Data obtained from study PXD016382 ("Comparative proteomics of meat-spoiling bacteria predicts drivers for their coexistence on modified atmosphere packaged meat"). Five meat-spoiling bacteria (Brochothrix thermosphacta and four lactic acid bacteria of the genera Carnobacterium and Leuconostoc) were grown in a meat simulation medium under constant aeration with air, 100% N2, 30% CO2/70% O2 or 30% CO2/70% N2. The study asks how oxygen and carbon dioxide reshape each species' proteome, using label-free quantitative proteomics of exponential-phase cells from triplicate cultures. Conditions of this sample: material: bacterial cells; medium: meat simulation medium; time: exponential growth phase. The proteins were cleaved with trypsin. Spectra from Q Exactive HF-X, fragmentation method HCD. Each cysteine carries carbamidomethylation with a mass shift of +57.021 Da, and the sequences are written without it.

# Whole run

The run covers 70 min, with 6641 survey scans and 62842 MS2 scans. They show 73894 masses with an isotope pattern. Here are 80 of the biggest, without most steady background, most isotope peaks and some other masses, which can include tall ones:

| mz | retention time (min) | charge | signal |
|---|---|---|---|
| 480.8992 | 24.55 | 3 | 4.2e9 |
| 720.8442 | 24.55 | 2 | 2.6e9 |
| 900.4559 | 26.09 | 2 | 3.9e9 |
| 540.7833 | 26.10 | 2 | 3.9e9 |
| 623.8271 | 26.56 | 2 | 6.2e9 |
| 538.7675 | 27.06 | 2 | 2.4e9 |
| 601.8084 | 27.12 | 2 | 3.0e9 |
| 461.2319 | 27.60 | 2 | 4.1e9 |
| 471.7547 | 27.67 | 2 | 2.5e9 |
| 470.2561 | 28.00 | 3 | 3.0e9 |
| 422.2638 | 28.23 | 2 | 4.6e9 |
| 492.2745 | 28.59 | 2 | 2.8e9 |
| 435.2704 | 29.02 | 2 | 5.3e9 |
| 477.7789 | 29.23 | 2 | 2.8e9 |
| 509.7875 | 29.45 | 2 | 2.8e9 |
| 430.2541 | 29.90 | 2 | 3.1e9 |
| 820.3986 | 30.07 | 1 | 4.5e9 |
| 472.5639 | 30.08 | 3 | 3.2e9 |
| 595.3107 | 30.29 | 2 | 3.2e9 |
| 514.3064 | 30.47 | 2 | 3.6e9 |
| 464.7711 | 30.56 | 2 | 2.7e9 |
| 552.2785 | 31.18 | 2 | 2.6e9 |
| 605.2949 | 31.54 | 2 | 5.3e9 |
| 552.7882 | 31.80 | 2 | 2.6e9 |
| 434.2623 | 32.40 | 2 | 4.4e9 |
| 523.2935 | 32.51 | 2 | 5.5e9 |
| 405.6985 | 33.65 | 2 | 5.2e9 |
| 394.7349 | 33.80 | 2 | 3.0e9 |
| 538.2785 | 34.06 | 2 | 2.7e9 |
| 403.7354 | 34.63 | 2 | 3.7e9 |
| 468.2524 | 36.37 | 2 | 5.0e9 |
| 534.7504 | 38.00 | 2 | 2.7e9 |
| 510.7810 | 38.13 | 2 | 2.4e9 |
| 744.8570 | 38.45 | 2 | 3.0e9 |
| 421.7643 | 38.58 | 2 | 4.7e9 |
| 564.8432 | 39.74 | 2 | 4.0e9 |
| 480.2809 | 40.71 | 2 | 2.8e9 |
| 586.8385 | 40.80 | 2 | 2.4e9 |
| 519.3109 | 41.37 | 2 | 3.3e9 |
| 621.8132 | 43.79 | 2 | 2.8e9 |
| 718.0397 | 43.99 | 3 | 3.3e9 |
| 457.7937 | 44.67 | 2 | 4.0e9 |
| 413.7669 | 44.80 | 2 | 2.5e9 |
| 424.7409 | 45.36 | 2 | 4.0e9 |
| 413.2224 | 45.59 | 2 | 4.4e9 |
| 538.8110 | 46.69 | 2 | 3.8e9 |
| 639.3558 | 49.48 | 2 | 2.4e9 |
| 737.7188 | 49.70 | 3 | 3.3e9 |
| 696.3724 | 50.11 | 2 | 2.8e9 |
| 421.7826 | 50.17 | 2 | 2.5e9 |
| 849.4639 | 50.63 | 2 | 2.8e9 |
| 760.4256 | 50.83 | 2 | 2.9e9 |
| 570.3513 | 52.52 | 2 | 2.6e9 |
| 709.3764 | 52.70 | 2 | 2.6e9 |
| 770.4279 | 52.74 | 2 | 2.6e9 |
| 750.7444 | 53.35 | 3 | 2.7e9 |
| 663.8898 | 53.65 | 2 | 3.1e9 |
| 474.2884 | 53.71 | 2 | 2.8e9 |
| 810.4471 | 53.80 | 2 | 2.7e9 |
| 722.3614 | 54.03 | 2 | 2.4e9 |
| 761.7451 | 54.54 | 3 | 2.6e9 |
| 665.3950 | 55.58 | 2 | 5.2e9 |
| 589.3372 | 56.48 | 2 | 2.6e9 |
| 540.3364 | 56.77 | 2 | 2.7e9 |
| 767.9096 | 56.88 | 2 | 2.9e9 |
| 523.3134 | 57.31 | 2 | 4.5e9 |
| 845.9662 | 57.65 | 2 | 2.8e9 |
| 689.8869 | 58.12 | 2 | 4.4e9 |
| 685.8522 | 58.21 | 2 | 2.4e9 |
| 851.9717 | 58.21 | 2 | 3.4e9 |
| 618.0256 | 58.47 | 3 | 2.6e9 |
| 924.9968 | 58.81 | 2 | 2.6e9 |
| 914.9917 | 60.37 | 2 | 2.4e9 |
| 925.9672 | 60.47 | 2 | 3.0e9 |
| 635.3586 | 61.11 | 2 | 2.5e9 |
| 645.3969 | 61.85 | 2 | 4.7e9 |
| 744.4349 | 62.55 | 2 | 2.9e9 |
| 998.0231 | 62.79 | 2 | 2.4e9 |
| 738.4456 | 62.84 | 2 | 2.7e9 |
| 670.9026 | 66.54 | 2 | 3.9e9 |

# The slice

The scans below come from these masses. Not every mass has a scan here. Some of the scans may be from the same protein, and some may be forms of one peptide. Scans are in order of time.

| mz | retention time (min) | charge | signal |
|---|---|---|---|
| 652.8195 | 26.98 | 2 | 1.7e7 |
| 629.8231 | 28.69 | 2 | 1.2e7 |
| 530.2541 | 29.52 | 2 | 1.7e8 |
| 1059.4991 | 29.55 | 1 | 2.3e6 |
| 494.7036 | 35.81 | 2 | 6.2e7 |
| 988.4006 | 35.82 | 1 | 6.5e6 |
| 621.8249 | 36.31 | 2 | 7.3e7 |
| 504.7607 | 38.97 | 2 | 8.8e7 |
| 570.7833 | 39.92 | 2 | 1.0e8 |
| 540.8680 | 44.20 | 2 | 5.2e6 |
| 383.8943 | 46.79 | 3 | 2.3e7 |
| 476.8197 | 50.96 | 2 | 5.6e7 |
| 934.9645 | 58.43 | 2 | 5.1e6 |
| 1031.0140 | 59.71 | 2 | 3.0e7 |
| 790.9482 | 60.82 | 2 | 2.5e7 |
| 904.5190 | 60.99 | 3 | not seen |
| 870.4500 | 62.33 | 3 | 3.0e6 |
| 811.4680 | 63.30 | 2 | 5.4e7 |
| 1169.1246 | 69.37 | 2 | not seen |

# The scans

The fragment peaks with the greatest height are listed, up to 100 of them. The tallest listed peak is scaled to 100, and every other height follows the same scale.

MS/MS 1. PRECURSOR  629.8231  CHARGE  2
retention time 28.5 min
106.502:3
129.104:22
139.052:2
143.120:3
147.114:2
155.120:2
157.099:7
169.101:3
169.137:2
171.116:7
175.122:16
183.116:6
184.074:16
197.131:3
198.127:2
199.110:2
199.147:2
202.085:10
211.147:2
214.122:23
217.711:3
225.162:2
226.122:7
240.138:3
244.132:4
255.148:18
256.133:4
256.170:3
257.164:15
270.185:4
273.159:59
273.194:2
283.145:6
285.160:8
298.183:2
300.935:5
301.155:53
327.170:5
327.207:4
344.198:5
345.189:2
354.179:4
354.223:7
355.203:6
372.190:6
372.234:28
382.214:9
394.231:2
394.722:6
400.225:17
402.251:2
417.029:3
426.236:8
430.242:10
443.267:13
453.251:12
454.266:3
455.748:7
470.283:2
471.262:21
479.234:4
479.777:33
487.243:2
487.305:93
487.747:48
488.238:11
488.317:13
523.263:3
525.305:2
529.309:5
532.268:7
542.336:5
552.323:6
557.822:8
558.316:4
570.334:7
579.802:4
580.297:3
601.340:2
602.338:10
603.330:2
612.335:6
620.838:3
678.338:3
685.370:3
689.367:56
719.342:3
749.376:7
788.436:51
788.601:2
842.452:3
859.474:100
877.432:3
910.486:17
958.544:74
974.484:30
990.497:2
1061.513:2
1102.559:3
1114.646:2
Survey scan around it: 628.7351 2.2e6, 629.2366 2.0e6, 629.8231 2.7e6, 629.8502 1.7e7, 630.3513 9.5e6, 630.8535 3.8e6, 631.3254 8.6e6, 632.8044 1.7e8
Rank 1: GVGAPQAM(+15.99)EQVR (confidence 99%)
Source protein: 2-succinyl-5-enolpyruvyl-6-hydroxy-3-cyclohexene-1-carboxylate synthase (menD, A0AAW9JUB2)
Matched peaks: 129.104 [a2]; 157.099 [b2]; 175.122 [y1]; 214.122 [b3]; 257.164 [y2-NH3]; 285.160 [b4]; 382.214 [b5]; 402.251 [y3]; 455.748 [y8-CH4SO²⁺]; 479.234 [y8-NH3²⁺]; 487.747 [y8²⁺]; 523.263 [y9²⁺]; 678.338 [y5]; 685.370 [y6-CH4SO]; 749.376 [y6]; 877.432 [y7]; 910.486 [y8-CH4SO]; 974.484 [y8]

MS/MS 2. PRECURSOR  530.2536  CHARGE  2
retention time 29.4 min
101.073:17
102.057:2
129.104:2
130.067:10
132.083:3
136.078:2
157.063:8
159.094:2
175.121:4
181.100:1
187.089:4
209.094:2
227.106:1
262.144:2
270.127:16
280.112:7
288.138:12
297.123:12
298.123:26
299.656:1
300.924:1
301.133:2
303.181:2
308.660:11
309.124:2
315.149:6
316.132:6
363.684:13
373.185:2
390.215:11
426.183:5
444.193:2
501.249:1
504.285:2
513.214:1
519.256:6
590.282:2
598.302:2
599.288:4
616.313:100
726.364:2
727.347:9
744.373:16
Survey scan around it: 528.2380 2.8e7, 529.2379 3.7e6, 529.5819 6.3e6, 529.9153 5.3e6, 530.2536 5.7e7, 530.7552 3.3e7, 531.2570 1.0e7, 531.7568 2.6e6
Rank 1: EWQPESQR (confidence 99%)
Source protein: Ribonucleoside-diphosphate reductase (nrdE, A0AAW9JVT6)
Matched peaks: 101.073 [imm(Q)]; 102.057 [a1]; 159.094 [imm(W)]; 175.121 [y1]; 209.094 [int(PE-H2O)]; 227.106 [int(PE)]; 288.138 [a2]; 298.123 [b2-H2O]; 299.656 [y5-H2O²⁺]; 303.181 [y2]; 308.660 [y5²⁺]; 315.149 [int(WQ)]; 316.132 [b2]; 363.684 [y6-H2O²⁺]; 373.185 [y3-NH3]; 390.215 [y3]; 426.183 [b3-H2O]; 444.193 [b3]; 501.249 [y4-H2O]; 519.256 [y4]; 598.302 [y5-H2O]; 599.288 [y5-NH3]; 616.313 [y5]; 726.364 [y6-H2O]; 727.347 [y6-NH3]; 744.373 [y6]

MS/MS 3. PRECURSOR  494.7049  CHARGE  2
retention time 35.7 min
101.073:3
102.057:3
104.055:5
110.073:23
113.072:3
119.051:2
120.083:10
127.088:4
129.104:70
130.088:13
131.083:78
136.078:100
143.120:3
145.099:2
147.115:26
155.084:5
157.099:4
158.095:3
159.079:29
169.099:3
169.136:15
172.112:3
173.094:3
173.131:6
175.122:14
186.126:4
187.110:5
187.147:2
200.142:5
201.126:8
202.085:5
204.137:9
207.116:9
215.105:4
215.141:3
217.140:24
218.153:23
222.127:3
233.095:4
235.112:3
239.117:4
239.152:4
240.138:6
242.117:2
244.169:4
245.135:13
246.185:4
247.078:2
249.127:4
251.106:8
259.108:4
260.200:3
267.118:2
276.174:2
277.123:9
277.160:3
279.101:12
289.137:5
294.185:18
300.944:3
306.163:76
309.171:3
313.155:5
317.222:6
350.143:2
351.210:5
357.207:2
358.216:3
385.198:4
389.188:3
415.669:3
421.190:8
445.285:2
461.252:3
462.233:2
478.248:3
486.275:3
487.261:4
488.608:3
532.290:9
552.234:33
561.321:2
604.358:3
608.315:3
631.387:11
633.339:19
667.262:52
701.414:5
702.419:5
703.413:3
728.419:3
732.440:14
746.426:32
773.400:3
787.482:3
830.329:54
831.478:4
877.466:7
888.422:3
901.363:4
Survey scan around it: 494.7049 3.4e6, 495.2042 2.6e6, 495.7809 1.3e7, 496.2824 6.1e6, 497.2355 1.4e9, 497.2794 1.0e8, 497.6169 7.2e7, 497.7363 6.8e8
Rank 1: SAYDMDMR (confidence 99%)
Source protein: Ribonucleoside-diphosphate reductase (nrdE, A0AAW9JVT6)
Matched peaks: 104.055 [imm(M)]; 131.083 [a2]; 136.078 [imm(Y)]; 158.095 [y1-NH3]; 159.079 [b2]; 175.122 [y1]; 207.116 [int(AY-CO)]; 235.112 [int(AY)]; 247.078 [int(DM)]; 251.106 [int(YD-CO)]; 279.101 [int(YD)]; 289.137 [y2-NH3]; 306.163 [y2]; 415.669 [y6²⁺]; 421.190 [y3]; 552.234 [y4]; 667.262 [y5]; 830.329 [y6]; 901.363 [y7]

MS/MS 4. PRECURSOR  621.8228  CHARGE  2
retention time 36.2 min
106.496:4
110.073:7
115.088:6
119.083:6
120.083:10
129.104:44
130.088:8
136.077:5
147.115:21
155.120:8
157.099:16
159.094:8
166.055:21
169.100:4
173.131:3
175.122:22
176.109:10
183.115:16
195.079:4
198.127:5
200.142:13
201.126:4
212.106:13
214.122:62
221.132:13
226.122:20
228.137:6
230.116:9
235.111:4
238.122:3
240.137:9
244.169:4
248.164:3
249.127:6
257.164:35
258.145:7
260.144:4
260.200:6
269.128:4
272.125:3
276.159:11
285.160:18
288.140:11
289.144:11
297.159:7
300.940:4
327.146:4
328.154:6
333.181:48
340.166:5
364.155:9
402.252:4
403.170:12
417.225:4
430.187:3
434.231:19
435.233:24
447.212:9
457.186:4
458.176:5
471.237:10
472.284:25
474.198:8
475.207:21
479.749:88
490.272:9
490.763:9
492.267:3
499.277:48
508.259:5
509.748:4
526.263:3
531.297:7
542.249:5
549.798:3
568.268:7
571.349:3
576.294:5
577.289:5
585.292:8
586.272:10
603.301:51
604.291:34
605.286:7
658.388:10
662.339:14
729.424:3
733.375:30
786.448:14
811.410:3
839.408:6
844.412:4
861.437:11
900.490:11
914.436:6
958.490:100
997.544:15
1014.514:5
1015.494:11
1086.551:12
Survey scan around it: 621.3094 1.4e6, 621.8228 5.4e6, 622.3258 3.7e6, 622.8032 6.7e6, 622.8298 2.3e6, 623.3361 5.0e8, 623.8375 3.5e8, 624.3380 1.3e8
Compared with scan 1, the neutral mass is about 16.00 Da lighter. The peaks in common include scan 1's b2, b3, b4, y1 and y3. Shifted by that mass, divided by the ion's charge: that scan's y5 to 662.339, y6 to 733.375, y7 to 861.437, y8 to 958.490, y8²⁺ to 479.749.
Rank 1: GVGAPQAMEQVR (confidence 99%)
Source protein: 2-succinyl-5-enolpyruvyl-6-hydroxy-3-cyclohexene-1-carboxylate synthase (menD, A0AAW9JUB2)
Matched peaks: 129.104 [a2]; 157.099 [b2]; 175.122 [y1]; 214.122 [b3]; 226.122 [int(GAP)]; 228.137 [int(VGA)]; 257.164 [y2-NH3]; 285.160 [b4]; 297.159 [int(APQ)]; 402.252 [y3]; 471.237 [y8-NH3²⁺]; 479.749 [y8²⁺]; 492.267 [b6-H2O]; 531.297 [y4]; 662.339 [y5]; 733.375 [y6]; 844.412 [y7-NH3]; 861.437 [y7]; 958.490 [y8]; 1086.551 [y10]

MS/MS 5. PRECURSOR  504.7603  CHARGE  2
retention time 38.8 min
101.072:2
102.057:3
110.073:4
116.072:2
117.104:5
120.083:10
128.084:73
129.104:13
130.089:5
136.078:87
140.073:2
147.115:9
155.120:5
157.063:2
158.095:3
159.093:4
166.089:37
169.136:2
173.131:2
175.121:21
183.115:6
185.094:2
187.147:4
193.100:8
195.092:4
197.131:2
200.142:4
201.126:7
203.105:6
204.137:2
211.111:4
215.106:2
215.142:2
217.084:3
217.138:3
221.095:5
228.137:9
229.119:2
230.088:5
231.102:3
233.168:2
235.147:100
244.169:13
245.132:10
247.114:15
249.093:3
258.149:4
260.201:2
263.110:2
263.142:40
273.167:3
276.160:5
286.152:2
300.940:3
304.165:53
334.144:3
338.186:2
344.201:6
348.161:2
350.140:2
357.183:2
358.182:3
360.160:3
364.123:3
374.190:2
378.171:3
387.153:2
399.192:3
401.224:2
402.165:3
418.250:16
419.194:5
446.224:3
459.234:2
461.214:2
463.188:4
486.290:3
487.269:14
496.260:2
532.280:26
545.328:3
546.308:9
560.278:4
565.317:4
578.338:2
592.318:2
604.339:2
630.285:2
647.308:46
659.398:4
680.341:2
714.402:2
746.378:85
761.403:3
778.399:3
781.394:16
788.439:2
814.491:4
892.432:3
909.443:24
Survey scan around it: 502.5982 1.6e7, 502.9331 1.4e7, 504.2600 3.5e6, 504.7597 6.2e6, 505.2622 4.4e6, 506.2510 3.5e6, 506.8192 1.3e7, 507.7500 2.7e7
Rank 1: VYVDIDER (confidence 99%)
Source protein: 2-succinyl-5-enolpyruvyl-6-hydroxy-3-cyclohexene-1-carboxylate synthase (menD, A0AAW9JUB2)
Matched peaks: 102.057 [imm(E)]; 136.078 [imm(Y)]; 158.095 [y1-NH3]; 175.121 [y1]; 215.106 [int(VD)]; 235.147 [a2]; 245.132 [b2-H2O]; 263.142 [b2]; 286.152 [y2-H2O]; 304.165 [y2]; 344.201 [b3-H2O]; 378.171 [int(YVD)]; 402.165 [y3-NH3]; 419.194 [y3]; 446.224 [y7-H2O²⁺]; 459.234 [b4-H2O]; 532.280 [y4]; 630.285 [y5-NH3]; 647.308 [y5]; 746.378 [y6]; 909.443 [y7]

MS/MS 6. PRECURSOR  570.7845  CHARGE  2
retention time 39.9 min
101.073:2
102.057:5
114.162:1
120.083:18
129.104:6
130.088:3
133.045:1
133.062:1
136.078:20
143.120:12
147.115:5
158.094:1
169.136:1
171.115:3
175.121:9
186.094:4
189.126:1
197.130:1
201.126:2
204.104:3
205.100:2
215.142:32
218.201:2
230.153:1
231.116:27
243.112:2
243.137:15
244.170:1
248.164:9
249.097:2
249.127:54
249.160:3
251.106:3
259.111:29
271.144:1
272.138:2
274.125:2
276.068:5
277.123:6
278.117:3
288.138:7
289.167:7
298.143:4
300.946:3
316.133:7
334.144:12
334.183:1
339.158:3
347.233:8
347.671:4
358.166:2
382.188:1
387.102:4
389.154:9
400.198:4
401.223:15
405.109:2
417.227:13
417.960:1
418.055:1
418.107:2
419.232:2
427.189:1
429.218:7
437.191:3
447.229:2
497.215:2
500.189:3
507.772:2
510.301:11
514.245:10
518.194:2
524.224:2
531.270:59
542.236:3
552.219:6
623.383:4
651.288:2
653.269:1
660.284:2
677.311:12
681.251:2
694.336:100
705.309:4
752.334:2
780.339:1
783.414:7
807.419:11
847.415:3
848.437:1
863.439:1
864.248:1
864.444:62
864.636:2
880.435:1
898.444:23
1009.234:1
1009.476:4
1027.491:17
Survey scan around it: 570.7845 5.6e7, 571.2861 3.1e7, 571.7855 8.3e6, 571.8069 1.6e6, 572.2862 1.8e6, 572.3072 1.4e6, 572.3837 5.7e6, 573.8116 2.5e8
Rank 1: EFGLYNQNR (confidence 99%)
Source protein: Ribonucleoside-diphosphate reductase (nrdE, A0AAW9JVT6)
Matched peaks: 101.073 [imm(Q)]; 102.057 [a1]; 120.083 [imm(F)]; 136.078 [imm(Y)]; 143.120 [int(GL-CO)]; 158.094 [y1-NH3]; 171.115 [int(GL)]; 175.121 [y1]; 205.100 [int(FG)]; 243.112 [int(NQ)]; 249.127 [a2]; 259.111 [b2-H2O]; 272.138 [y2-NH3]; 277.123 [b2]; 278.117 [int(YN)]; 289.167 [y2]; 316.133 [b3-H2O]; 334.144 [b3]; 334.183 [int(GLY)]; 339.158 [y5-NH3²⁺]; 347.671 [y5²⁺]; 400.198 [y3-NH3]; 417.227 [y3]; 419.232 [a4]; 429.218 [b4-H2O]; 447.229 [b4]; 514.245 [y4-NH3]; 531.270 [y4]; 677.311 [y5-NH3]; 694.336 [y5]; 807.419 [y6]; 847.415 [y7-NH3]; 864.444 [y7]
Further peaks fit a co-eluting peptide: IEDCLYVTK, charge 2, m/z 570.79; its peaks: 147.115 [y1]; 243.137 [b2]; 248.164 [y2]; 347.233 [y3]; 358.166 [b3]; 510.301 [y4]; 518.194 [b4]; 623.383 [y5]; 783.414 [y6]; 898.444 [y7]; 1027.491 [y8]

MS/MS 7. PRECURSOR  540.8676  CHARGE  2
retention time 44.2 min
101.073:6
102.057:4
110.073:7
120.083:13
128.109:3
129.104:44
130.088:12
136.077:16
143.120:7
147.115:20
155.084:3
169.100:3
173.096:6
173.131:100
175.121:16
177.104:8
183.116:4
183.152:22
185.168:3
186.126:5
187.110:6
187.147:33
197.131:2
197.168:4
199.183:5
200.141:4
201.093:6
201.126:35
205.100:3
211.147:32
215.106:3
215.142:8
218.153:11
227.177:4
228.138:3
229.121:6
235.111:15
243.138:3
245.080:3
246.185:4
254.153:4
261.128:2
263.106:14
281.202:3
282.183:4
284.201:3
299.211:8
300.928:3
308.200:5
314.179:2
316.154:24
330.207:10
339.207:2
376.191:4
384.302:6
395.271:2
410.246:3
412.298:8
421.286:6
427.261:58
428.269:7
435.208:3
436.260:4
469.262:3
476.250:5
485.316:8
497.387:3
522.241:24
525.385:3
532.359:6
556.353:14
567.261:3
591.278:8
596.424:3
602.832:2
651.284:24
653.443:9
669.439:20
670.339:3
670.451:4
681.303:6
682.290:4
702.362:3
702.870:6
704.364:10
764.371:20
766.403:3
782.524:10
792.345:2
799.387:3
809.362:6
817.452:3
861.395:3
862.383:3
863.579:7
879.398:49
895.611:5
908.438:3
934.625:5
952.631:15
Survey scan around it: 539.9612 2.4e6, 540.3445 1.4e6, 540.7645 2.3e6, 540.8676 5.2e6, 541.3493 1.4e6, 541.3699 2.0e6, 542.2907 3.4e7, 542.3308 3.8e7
Rank 1: KGLIIAGPLAK (confidence 99%)
Source protein: 2-succinyl-5-enolpyruvyl-6-hydroxy-3-cyclohexene-1-carboxylate synthase (menD, A0AAW9JUB2)
Matched peaks: 129.104 [y1-H2O]; 130.088 [y1-NH3]; 147.115 [y1]; 169.100 [b2-NH3]; 186.126 [b2]; 200.141 [y2-H2O]; 201.126 [y2-NH3]; 218.153 [y2]; 281.202 [b3-H2O]; 282.183 [b3-NH3]; 284.201 [int(GLI)]; 299.211 [b3]; 339.207 [int(IAGP)]; 384.302 [a4]; 395.271 [b4-NH3]; 412.298 [b4]; 485.316 [y5]; 497.387 [a5]; 525.385 [b5]; 532.359 [p-NH3²⁺]; 556.353 [y6]; 596.424 [b6]; 653.443 [b7]; 669.439 [y7]; 782.524 [y8]; 863.579 [b9]; 895.611 [y9]; 934.625 [b10]; 952.631 [y10]
Further peaks fit a co-eluting peptide: SLDLESMER, charge 2, m/z 540.26; its peaks: 175.121 [y1]; 316.154 [b3]; 435.208 [y3]; 522.241 [y4]; 651.284 [y5]; 764.371 [y6]; 879.398 [y7]

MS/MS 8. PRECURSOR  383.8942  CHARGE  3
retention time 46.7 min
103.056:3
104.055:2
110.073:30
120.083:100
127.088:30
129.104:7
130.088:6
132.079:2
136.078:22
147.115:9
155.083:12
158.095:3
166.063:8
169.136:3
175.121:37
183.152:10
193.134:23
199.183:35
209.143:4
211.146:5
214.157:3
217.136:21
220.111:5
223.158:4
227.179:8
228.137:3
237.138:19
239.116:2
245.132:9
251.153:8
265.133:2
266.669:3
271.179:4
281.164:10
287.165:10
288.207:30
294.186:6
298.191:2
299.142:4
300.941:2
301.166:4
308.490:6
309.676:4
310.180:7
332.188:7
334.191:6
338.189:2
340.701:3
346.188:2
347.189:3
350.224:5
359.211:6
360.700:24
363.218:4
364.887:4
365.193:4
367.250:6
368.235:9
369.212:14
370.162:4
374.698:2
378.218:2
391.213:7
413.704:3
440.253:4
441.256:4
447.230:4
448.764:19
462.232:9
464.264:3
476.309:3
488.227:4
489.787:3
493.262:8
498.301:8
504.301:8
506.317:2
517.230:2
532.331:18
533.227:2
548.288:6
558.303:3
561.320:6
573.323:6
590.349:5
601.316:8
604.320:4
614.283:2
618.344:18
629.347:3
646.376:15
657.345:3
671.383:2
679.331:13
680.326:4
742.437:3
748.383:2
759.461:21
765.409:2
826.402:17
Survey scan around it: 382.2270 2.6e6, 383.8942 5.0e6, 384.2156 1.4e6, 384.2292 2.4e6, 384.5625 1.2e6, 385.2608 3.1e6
Rank 1: GPVHLNFPLR (confidence 99%)
Source protein: 2-succinyl-5-enolpyruvyl-6-hydroxy-3-cyclohexene-1-carboxylate synthase (menD, A0AAW9JUB2)
Matched peaks: 110.073 [imm(H)]; 120.083 [imm(F)]; 127.088 [a2]; 155.083 [b2]; 158.095 [y1-NH3]; 175.121 [y1]; 183.152 [int(PL-CO)]; 193.134 [y3²⁺]; 209.143 [int(VH-CO)]; 211.146 [int(PL)]; 217.136 [int(FP-CO)]; 223.158 [int(HL-CO)]; 228.137 [int(LN)]; 237.138 [int(VH)]; 245.132 [int(FP)]; 251.153 [int(HL)]; 266.669 [y4²⁺]; 271.179 [y2-NH3]; 288.207 [y2]; 301.166 [b6-NH3²⁺]; 309.676 [b6²⁺]; 334.191 [int(PVH)]; 350.224 [int(VHL)]; 363.218 [a4]; 364.887 [y9³⁺]; 367.250 [y3-H2O]; 368.235 [y3-NH3]; 374.698 [b7-NH3²⁺]; 378.218 [p-NH3³⁺]; 391.213 [b4]; 440.253 [y7-NH3²⁺]; 448.764 [y7²⁺]; 464.264 [int(VHLN)]; 489.787 [y8-NH3²⁺]; 498.301 [y8²⁺]; 504.301 [b5]; 532.331 [y4]; 561.320 [int(PVHLN)]; 590.349 [a6]; 601.316 [b6-NH3]; 618.344 [b6]; 629.347 [y5-NH3]; 646.376 [y5]; 742.437 [y6-NH3]; 748.383 [b7-NH3]; 759.461 [y6]; 765.409 [b7]

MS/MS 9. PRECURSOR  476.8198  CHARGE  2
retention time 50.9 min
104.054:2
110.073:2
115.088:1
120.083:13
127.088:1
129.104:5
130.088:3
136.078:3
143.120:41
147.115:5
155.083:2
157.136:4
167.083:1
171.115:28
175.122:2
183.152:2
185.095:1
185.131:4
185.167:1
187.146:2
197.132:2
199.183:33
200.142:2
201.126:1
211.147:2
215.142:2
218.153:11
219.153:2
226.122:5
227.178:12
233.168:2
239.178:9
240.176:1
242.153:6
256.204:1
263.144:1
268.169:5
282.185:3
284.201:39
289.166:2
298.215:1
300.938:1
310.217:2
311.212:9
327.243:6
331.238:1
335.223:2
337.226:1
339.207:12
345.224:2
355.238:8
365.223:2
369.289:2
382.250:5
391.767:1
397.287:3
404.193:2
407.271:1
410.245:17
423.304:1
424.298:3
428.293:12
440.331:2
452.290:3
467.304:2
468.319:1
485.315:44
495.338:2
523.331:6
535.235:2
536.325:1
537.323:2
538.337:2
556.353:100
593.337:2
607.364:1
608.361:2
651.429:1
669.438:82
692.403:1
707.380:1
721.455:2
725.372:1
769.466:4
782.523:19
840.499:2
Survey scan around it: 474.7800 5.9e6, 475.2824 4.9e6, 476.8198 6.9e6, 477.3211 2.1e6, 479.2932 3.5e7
Compared with scan 7, the neutral mass is about 128.10 Da lighter. The peaks in common include scan 7's y1, y2, y5, y6, y7 and y8. Moved by the same mass: scan 7's b3 to 171.115 (b2 here), b4 to 284.201 (b3 here), b5 to 397.287 (b4 here), b6 to 468.319 (b5 here).
Rank 1: GLIIAGPLAK (confidence 99%)
Source protein: 2-succinyl-5-enolpyruvyl-6-hydroxy-3-cyclohexene-1-carboxylate synthase (menD, A0AAW9JUB2)
Matched peaks: 127.088 [int(GP-CO)]; 129.104 [y1-H2O]; 130.088 [y1-NH3]; 143.120 [a2]; 147.115 [y1]; 155.083 [int(GP)]; 157.136 [int(IA-CO)]; 171.115 [b2]; 183.152 [int(PL-CO)]; 185.131 [int(IA)]; 199.183 [int(LI-CO)]; 200.142 [y2-H2O]; 201.126 [y2-NH3]; 211.147 [int(PL)]; 218.153 [y2]; 226.122 [int(AGP)]; 227.178 [int(LI)]; 242.153 [int(IAG)]; 256.204 [a3]; 268.169 [int(GPL)]; 282.185 [int(PLA)]; 284.201 [b3]; 298.215 [int(IIA)]; 331.238 [y3]; 335.223 [y7²⁺]; 339.207 [int(IAGP)]; 355.238 [int(IIAG)]; 369.289 [a4]; 391.767 [y8²⁺]; 397.287 [b4]; 428.293 [y4]; 440.331 [a5]; 468.319 [b5]; 485.315 [y5]; 556.353 [y6]; 669.438 [y7]; 782.523 [y8]

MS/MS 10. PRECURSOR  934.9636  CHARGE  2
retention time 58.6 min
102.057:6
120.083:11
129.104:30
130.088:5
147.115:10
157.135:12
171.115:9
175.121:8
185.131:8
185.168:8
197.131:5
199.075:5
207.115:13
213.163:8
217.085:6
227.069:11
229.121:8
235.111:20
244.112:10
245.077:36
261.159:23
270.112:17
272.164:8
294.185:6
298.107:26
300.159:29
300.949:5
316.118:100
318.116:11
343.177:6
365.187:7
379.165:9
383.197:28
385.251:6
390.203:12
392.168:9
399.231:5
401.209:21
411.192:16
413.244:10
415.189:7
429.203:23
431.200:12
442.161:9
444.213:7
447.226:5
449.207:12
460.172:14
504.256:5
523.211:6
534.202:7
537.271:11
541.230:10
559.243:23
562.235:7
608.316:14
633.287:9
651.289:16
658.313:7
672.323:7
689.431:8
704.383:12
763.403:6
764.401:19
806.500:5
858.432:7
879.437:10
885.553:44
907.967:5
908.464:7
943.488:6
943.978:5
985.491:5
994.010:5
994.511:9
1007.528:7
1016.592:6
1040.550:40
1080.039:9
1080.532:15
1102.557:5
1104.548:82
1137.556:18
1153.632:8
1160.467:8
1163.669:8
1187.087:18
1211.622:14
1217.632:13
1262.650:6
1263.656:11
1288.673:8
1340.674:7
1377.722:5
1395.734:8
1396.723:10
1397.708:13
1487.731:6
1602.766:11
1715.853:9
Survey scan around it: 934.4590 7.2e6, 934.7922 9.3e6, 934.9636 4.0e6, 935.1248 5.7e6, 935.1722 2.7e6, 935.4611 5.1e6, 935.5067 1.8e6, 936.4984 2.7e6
Rank 1: SFVDMALPENSLEM(+15.99)LR selected as M+1 (confidence 90%)
Source protein: 2-succinyl-5-enolpyruvyl-6-hydroxy-3-cyclohexene-1-carboxylate synthase (menD, A0AAW9JUB2)
Matched peaks: 102.057 [imm(E)]; 120.083 [imm(F)]; 175.121 [y1]; 207.115 [a2]; 235.111 [b2]; 431.200 [b4-H2O]; 449.207 [b4]; 504.256 [y8²⁺]; 562.235 [b5-H2O]; 651.289 [b6]; 764.401 [y6]; 1040.550 [y9-CH4SO]; 1104.548 [y9]; 1153.632 [y10-CH4SO]; 1217.632 [y10]; 1288.673 [y11]

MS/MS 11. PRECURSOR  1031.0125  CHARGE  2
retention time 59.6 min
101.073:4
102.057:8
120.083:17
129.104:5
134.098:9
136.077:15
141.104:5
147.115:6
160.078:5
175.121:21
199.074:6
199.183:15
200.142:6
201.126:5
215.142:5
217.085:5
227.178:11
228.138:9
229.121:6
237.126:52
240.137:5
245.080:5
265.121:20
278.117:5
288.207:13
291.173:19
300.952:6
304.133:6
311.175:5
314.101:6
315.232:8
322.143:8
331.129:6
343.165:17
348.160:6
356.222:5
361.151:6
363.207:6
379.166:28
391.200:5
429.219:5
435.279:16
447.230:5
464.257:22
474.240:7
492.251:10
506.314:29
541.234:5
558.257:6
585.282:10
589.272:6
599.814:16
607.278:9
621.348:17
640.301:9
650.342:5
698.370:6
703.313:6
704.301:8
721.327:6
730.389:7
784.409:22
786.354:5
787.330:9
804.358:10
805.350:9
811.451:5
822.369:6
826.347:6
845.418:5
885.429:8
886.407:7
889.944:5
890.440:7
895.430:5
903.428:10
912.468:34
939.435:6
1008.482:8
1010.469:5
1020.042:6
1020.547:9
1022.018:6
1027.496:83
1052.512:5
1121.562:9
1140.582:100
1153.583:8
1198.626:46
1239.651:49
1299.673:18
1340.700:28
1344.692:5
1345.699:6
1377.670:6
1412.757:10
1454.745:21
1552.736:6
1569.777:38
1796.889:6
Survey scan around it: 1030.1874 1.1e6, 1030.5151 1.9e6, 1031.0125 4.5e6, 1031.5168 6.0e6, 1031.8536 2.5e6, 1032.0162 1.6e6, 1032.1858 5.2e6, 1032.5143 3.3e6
Rank 1: TYGGIDNTVIDQYDAFLR (confidence 99%)
Source protein: 2-succinyl-5-enolpyruvyl-6-hydroxy-3-cyclohexene-1-carboxylate synthase (menD, A0AAW9JUB2)
Matched peaks: 101.073 [imm(Q)]; 120.083 [imm(F)]; 136.077 [imm(Y)]; 175.121 [y1]; 201.126 [int(TV)]; 228.138 [int(GGI)]; 229.121 [int(ID)]; 237.126 [a2]; 265.121 [b2]; 278.117 [int(YGG)]; 288.207 [y2]; 304.133 [b3-H2O]; 322.143 [b3]; 331.129 [int(DNT)]; 343.165 [int(IDN)]; 361.151 [b4-H2O]; 379.166 [b4]; 391.200 [int(YGGI)]; 435.279 [y3]; 447.230 [int(DAFL)]; 464.257 [a5]; 474.240 [b5-H2O]; 492.251 [b5]; 506.314 [y4]; 589.272 [b6-H2O]; 607.278 [b6]; 621.348 [y5]; 703.313 [b7-H2O]; 704.301 [b7-NH3]; 721.327 [b7]; 784.409 [y6]; 804.358 [b8-H2O]; 805.350 [b8-NH3]; 822.369 [b8]; 889.944 [y16-H2O²⁺]; 890.440 [y16-NH3²⁺]; 903.428 [b9-H2O]; 912.468 [y7]; 1010.469 [y8-NH3]; 1027.496 [y8]; 1140.582 [y9]; 1239.651 [y10]; 1340.700 [y11]; 1454.745 [y12]; 1552.736 [y13-NH3]; 1569.777 [y13]; 1796.889 [y16]

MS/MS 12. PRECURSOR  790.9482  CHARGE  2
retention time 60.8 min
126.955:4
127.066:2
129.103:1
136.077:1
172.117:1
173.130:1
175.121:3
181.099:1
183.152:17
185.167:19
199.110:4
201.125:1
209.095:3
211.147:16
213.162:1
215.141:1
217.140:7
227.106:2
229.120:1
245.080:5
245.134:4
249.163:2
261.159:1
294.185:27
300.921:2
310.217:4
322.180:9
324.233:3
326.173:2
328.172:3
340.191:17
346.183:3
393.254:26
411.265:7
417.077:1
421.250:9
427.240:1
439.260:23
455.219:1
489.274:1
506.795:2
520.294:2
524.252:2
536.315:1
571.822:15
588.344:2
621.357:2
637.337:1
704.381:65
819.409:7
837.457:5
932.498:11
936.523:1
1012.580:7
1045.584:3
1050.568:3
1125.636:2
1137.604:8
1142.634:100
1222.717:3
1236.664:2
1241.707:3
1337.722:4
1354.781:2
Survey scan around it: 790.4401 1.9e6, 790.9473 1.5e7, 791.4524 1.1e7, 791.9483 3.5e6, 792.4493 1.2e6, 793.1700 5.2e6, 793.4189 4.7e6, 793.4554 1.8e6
Rank 1: EPLVPILDPSPFTR (confidence 99%)
Source protein: 2-succinyl-5-enolpyruvyl-6-hydroxy-3-cyclohexene-1-carboxylate synthase (menD, A0AAW9JUB2)
Matched peaks: 175.121 [y1]; 183.152 [int(PL-CO)]; 185.167 [int(LV-CO)]; 199.110 [a2]; 201.125 [int(LD-CO)]; 209.095 [b2-H2O]; 211.147 [int(PL)]; 213.162 [int(LV)]; 227.106 [b2]; 229.120 [int(LD)]; 310.217 [int(PLV)]; 322.180 [b3-H2O]; 324.233 [int(PIL)]; 326.173 [int(LDP)]; 340.191 [b3]; 411.265 [a4]; 421.250 [b4-H2O]; 439.260 [b4]; 520.294 [y4]; 536.315 [b5]; 571.822 [y10²⁺]; 621.357 [y11²⁺]; 704.381 [y6]; 819.409 [y7]; 932.498 [y8]; 1045.584 [y9]; 1142.634 [y10]; 1241.707 [y11]; 1354.781 [y12]
Further peaks fit a co-eluting peptide: MITVSNVSLLFSDR, charge 2, m/z 791.43; its peaks: 245.134 [b2]; 346.183 [b3]; 524.252 [y4]; 637.337 [y5]; 837.457 [y7]; 936.523 [y8]; 1050.568 [y9]; 1137.604 [y10]; 1337.722 [y12]

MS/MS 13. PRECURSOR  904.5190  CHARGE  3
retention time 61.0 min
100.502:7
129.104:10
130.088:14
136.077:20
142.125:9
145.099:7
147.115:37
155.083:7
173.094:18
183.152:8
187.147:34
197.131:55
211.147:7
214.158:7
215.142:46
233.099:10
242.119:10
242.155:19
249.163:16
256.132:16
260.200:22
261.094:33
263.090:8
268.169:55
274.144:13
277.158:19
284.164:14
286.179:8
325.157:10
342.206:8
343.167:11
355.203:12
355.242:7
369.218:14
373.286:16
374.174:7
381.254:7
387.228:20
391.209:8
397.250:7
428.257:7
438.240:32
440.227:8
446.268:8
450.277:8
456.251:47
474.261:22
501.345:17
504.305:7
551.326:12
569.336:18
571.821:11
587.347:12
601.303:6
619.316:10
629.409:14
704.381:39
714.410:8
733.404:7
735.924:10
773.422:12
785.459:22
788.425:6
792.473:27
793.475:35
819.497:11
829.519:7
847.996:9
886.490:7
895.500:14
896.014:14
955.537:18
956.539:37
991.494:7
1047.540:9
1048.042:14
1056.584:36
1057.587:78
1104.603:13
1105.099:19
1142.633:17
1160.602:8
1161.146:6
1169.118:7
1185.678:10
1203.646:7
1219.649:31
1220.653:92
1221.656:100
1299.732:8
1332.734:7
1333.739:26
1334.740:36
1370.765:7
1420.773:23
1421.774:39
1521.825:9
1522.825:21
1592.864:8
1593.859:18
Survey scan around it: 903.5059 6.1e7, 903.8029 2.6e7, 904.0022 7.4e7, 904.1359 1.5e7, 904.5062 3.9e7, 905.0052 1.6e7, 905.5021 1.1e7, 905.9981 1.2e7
Against scan 12, the neutral mass is about 1130.65 Da heavier. The peaks in common include that scan's y6, y10 and y10²⁺.
Rank 1: GPVHLNFPLREPLVPILDPSPFTR (confidence 90%)
Source protein: 2-succinyl-5-enolpyruvyl-6-hydroxy-3-cyclohexene-1-carboxylate synthase (menD, A0AAW9JUB2)
Matched peaks: 155.083 [b2]; 391.209 [b4]; 571.821 [y10²⁺]; 704.381 [y6]; 735.924 [b13²⁺]; 785.459 [b14²⁺]; 1142.633 [y10]

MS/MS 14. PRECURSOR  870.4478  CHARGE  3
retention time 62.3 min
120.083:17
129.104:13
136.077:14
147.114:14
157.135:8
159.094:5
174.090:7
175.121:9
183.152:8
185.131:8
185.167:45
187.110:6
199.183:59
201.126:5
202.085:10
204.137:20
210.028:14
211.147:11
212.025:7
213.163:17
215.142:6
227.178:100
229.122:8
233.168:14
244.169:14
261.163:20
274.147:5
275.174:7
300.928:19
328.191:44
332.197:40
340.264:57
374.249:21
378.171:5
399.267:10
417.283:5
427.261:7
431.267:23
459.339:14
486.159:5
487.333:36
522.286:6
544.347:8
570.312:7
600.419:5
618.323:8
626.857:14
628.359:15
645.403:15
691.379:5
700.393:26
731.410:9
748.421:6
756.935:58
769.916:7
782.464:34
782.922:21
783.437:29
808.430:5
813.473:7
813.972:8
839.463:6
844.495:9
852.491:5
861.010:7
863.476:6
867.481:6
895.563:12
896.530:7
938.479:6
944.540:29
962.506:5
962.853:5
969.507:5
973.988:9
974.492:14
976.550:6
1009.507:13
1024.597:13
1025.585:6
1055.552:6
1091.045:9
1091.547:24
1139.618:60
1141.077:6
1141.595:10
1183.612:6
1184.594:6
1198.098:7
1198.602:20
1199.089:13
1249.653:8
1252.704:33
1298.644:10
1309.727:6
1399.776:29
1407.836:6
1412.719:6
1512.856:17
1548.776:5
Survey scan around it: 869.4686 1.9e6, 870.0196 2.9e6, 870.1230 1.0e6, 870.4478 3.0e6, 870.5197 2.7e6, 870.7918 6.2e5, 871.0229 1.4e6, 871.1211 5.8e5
Rank 1: VIDVYAAAQQHIDQGMSLTLFMR selected as M+2 (confidence 75%) or VIDVYAAAQ(+0.98)QHIDQGMSLTLFMR selected as M+1 (confidence 5%) or VIDVYAAAQQ(+0.98)HIDQGMSLTLFMR selected as M+1 (confidence 5%)
The extra dalton could be deamidation or an isotope peak.
Source protein: Ribonucleoside-diphosphate reductase (nrdE, A0AAW9JVT6)
Matched peaks, assuming the first: 120.083 [imm(F)]; 136.077 [imm(Y)]; 175.121 [y1]; 185.167 [a2]; 213.163 [b2]; 328.191 [b3]; 399.267 [a4]; 427.261 [b4]; 867.481 [y7]; 938.479 [y16²⁺]; 973.988 [y17²⁺]; 974.492 [y17²⁺+i]; 1009.507 [y18²⁺]; 1055.552 [y9]; 1091.045 [y19²⁺]; 1091.547 [y19²⁺+i]; 1183.612 [y10]; 1198.098 [y21²⁺]; 1198.602 [y21²⁺+i]; 1298.644 [y11]; 1548.776 [y13]

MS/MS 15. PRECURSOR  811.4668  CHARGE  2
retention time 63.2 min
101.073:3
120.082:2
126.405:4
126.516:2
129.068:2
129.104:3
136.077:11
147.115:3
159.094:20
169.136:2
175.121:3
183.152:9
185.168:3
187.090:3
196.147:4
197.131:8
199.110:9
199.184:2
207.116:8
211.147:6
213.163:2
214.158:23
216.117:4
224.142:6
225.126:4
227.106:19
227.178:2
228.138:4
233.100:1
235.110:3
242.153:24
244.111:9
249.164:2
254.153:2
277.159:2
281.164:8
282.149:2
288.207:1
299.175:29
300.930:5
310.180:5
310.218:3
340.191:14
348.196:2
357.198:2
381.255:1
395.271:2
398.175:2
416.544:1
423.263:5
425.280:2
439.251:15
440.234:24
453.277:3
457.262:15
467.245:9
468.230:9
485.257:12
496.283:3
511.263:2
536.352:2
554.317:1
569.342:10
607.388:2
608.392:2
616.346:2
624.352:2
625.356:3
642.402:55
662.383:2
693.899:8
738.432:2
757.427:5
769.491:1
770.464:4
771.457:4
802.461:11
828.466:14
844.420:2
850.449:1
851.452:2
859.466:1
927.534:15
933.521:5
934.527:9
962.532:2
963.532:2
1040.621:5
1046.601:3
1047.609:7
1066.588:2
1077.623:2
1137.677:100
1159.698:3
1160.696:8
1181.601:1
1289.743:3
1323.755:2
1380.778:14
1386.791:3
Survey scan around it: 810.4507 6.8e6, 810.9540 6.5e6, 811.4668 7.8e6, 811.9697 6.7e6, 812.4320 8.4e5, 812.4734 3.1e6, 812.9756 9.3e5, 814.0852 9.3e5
Rank 1: QIGWPIVADPLSGLR (confidence 99%)
Source protein: 2-succinyl-5-enolpyruvyl-6-hydroxy-3-cyclohexene-1-carboxylate synthase (menD, A0AAW9JUB2)
Matched peaks: 101.073 [a1]; 159.094 [imm(W)]; 175.121 [y1]; 183.152 [int(PI-CO)]; 185.168 [int(IV-CO)]; 211.147 [int(PI)]; 213.163 [int(IV)]; 214.158 [a2]; 216.117 [int(GW-CO)]; 224.142 [b2-H2O]; 225.126 [b2-NH3]; 242.153 [b2]; 244.111 [int(GW)]; 281.164 [b3-H2O]; 282.149 [b3-NH3]; 288.207 [y2]; 299.175 [b3]; 310.218 [int(PIV)]; 357.198 [int(IGW)]; 381.255 [int(PIVA)]; 457.262 [a4]; 467.245 [b4-H2O]; 468.230 [b4-NH3]; 485.257 [b4]; 496.283 [int(PIVAD)]; 569.342 [y11²⁺]; 642.402 [y6]; 662.383 [y12²⁺]; 738.432 [y14-H2O²⁺]; 757.427 [y7]; 802.461 [p-H2O²⁺]; 828.466 [y8]; 927.534 [y9]; 1040.621 [y10]; 1137.677 [y11]; 1323.755 [y12]; 1380.778 [y13]

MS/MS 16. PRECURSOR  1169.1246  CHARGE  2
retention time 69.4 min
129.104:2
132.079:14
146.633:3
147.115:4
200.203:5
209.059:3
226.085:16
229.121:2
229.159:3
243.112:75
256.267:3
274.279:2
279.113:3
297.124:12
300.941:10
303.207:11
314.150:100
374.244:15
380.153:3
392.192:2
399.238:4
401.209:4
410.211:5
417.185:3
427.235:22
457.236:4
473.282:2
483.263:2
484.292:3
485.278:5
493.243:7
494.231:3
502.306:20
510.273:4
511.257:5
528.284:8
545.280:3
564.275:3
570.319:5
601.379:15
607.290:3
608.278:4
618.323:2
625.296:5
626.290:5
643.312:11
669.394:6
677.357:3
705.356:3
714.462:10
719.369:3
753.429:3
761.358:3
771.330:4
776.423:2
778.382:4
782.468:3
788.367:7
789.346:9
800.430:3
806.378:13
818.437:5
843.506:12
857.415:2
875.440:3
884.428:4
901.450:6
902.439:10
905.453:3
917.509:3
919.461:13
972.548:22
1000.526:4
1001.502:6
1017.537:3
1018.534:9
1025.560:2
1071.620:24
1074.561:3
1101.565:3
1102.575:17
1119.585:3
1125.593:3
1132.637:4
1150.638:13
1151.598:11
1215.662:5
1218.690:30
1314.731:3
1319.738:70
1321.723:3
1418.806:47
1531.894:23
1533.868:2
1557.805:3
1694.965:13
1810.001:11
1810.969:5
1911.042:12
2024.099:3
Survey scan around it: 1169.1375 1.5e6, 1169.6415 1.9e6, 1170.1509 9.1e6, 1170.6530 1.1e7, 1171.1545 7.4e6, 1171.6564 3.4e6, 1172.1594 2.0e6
Rank 1: NQALTDYLVTFVEELVQAGVK (confidence 90%)
Source protein: 2-succinyl-5-enolpyruvyl-6-hydroxy-3-cyclohexene-1-carboxylate synthase (menD, A0AAW9JUB2)
Matched peaks: 129.104 [y1-H2O]; 147.115 [y1]; 226.085 [b2-NH3]; 229.121 [int(VE)]; 229.159 [y2-NH3]; 243.112 [b2]; 297.124 [b3-NH3]; 303.207 [y3]; 314.150 [b3]; 374.244 [y4]; 380.153 [int(TDY)]; 399.238 [a4]; 401.209 [int(ALTD)]; 410.211 [b4-NH3]; 427.235 [b4]; 485.278 [y5-NH3]; 502.306 [y5]; 510.273 [b5-H2O]; 511.257 [b5-NH3]; 528.284 [b5]; 601.379 [y6]; 625.296 [b6-H2O]; 626.290 [b6-NH3]; 643.312 [b6]; 714.462 [y7]; 778.382 [a7]; 788.367 [b7-H2O]; 789.346 [b7-NH3]; 806.378 [b7]; 843.506 [y8]; 901.450 [b8-H2O]; 902.439 [b8-NH3]; 919.461 [b8]; 972.548 [y9]; 1000.526 [b9-H2O]; 1001.502 [b9-NH3]; 1018.534 [b9]; 1071.620 [y10]; 1101.565 [b10-H2O]; 1119.585 [b10]; 1218.690 [y11]; 1319.738 [y12]; 1418.806 [y13]; 1531.894 [y14]; 1694.965 [y15]; 1810.001 [y16]; 1911.042 [y17]

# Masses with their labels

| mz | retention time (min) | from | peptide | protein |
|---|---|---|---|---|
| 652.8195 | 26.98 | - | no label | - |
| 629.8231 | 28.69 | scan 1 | GVGAPQAM(+15.99)EQVR | menD |
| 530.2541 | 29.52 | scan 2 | EWQPESQR | nrdE |
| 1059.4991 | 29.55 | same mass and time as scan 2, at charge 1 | EWQPESQR | nrdE |
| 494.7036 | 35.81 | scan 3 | SAYDMDMR | nrdE |
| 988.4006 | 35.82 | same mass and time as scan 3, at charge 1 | SAYDMDMR | nrdE |
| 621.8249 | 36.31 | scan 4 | GVGAPQAMEQVR | menD |
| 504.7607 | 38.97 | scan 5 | VYVDIDER | menD |
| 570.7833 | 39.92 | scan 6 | EFGLYNQNR | nrdE |
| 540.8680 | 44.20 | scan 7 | KGLIIAGPLAK | menD |
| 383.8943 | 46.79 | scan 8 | GPVHLNFPLR | menD |
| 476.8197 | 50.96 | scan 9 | GLIIAGPLAK | menD |
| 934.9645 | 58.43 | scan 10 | SFVDMALPENSLEM(+15.99)LR selected as M+1 | menD |
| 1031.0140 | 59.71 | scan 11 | TYGGIDNTVIDQYDAFLR | menD |
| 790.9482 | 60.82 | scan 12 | EPLVPILDPSPFTR | menD |
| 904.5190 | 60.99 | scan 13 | GPVHLNFPLREPLVPILDPSPFTR | menD |
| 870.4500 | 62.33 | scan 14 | VIDVYAAAQQHIDQGMSLTLFMR selected as M+2 (uncertain) | nrdE |
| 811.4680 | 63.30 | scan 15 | QIGWPIVADPLSGLR | menD |
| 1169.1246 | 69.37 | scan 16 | NQALTDYLVTFVEELVQAGVK | menD |

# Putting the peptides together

- Scans 1, 4, 5, 7, 8, 9, 10, 11, 12, 13, 15 and 16: 11 peptides of 2-succinyl-5-enolpyruvyl-6-hydroxy-3-cyclohexene-1-carboxylate synthase (menD, A0AAW9JUB2). These scans cover residues 5-25, 50-57, 114-125, 133-148, 167-190, 222-232 and 245-277 of its 579 residues.
- Scans 2, 3, 6 and 14: 4 peptides of Ribonucleoside-diphosphate reductase (nrdE, A0AAW9JVT6). These scans cover residues 539-546, 571-579, 633-640 and 642-664 of its 724 residues.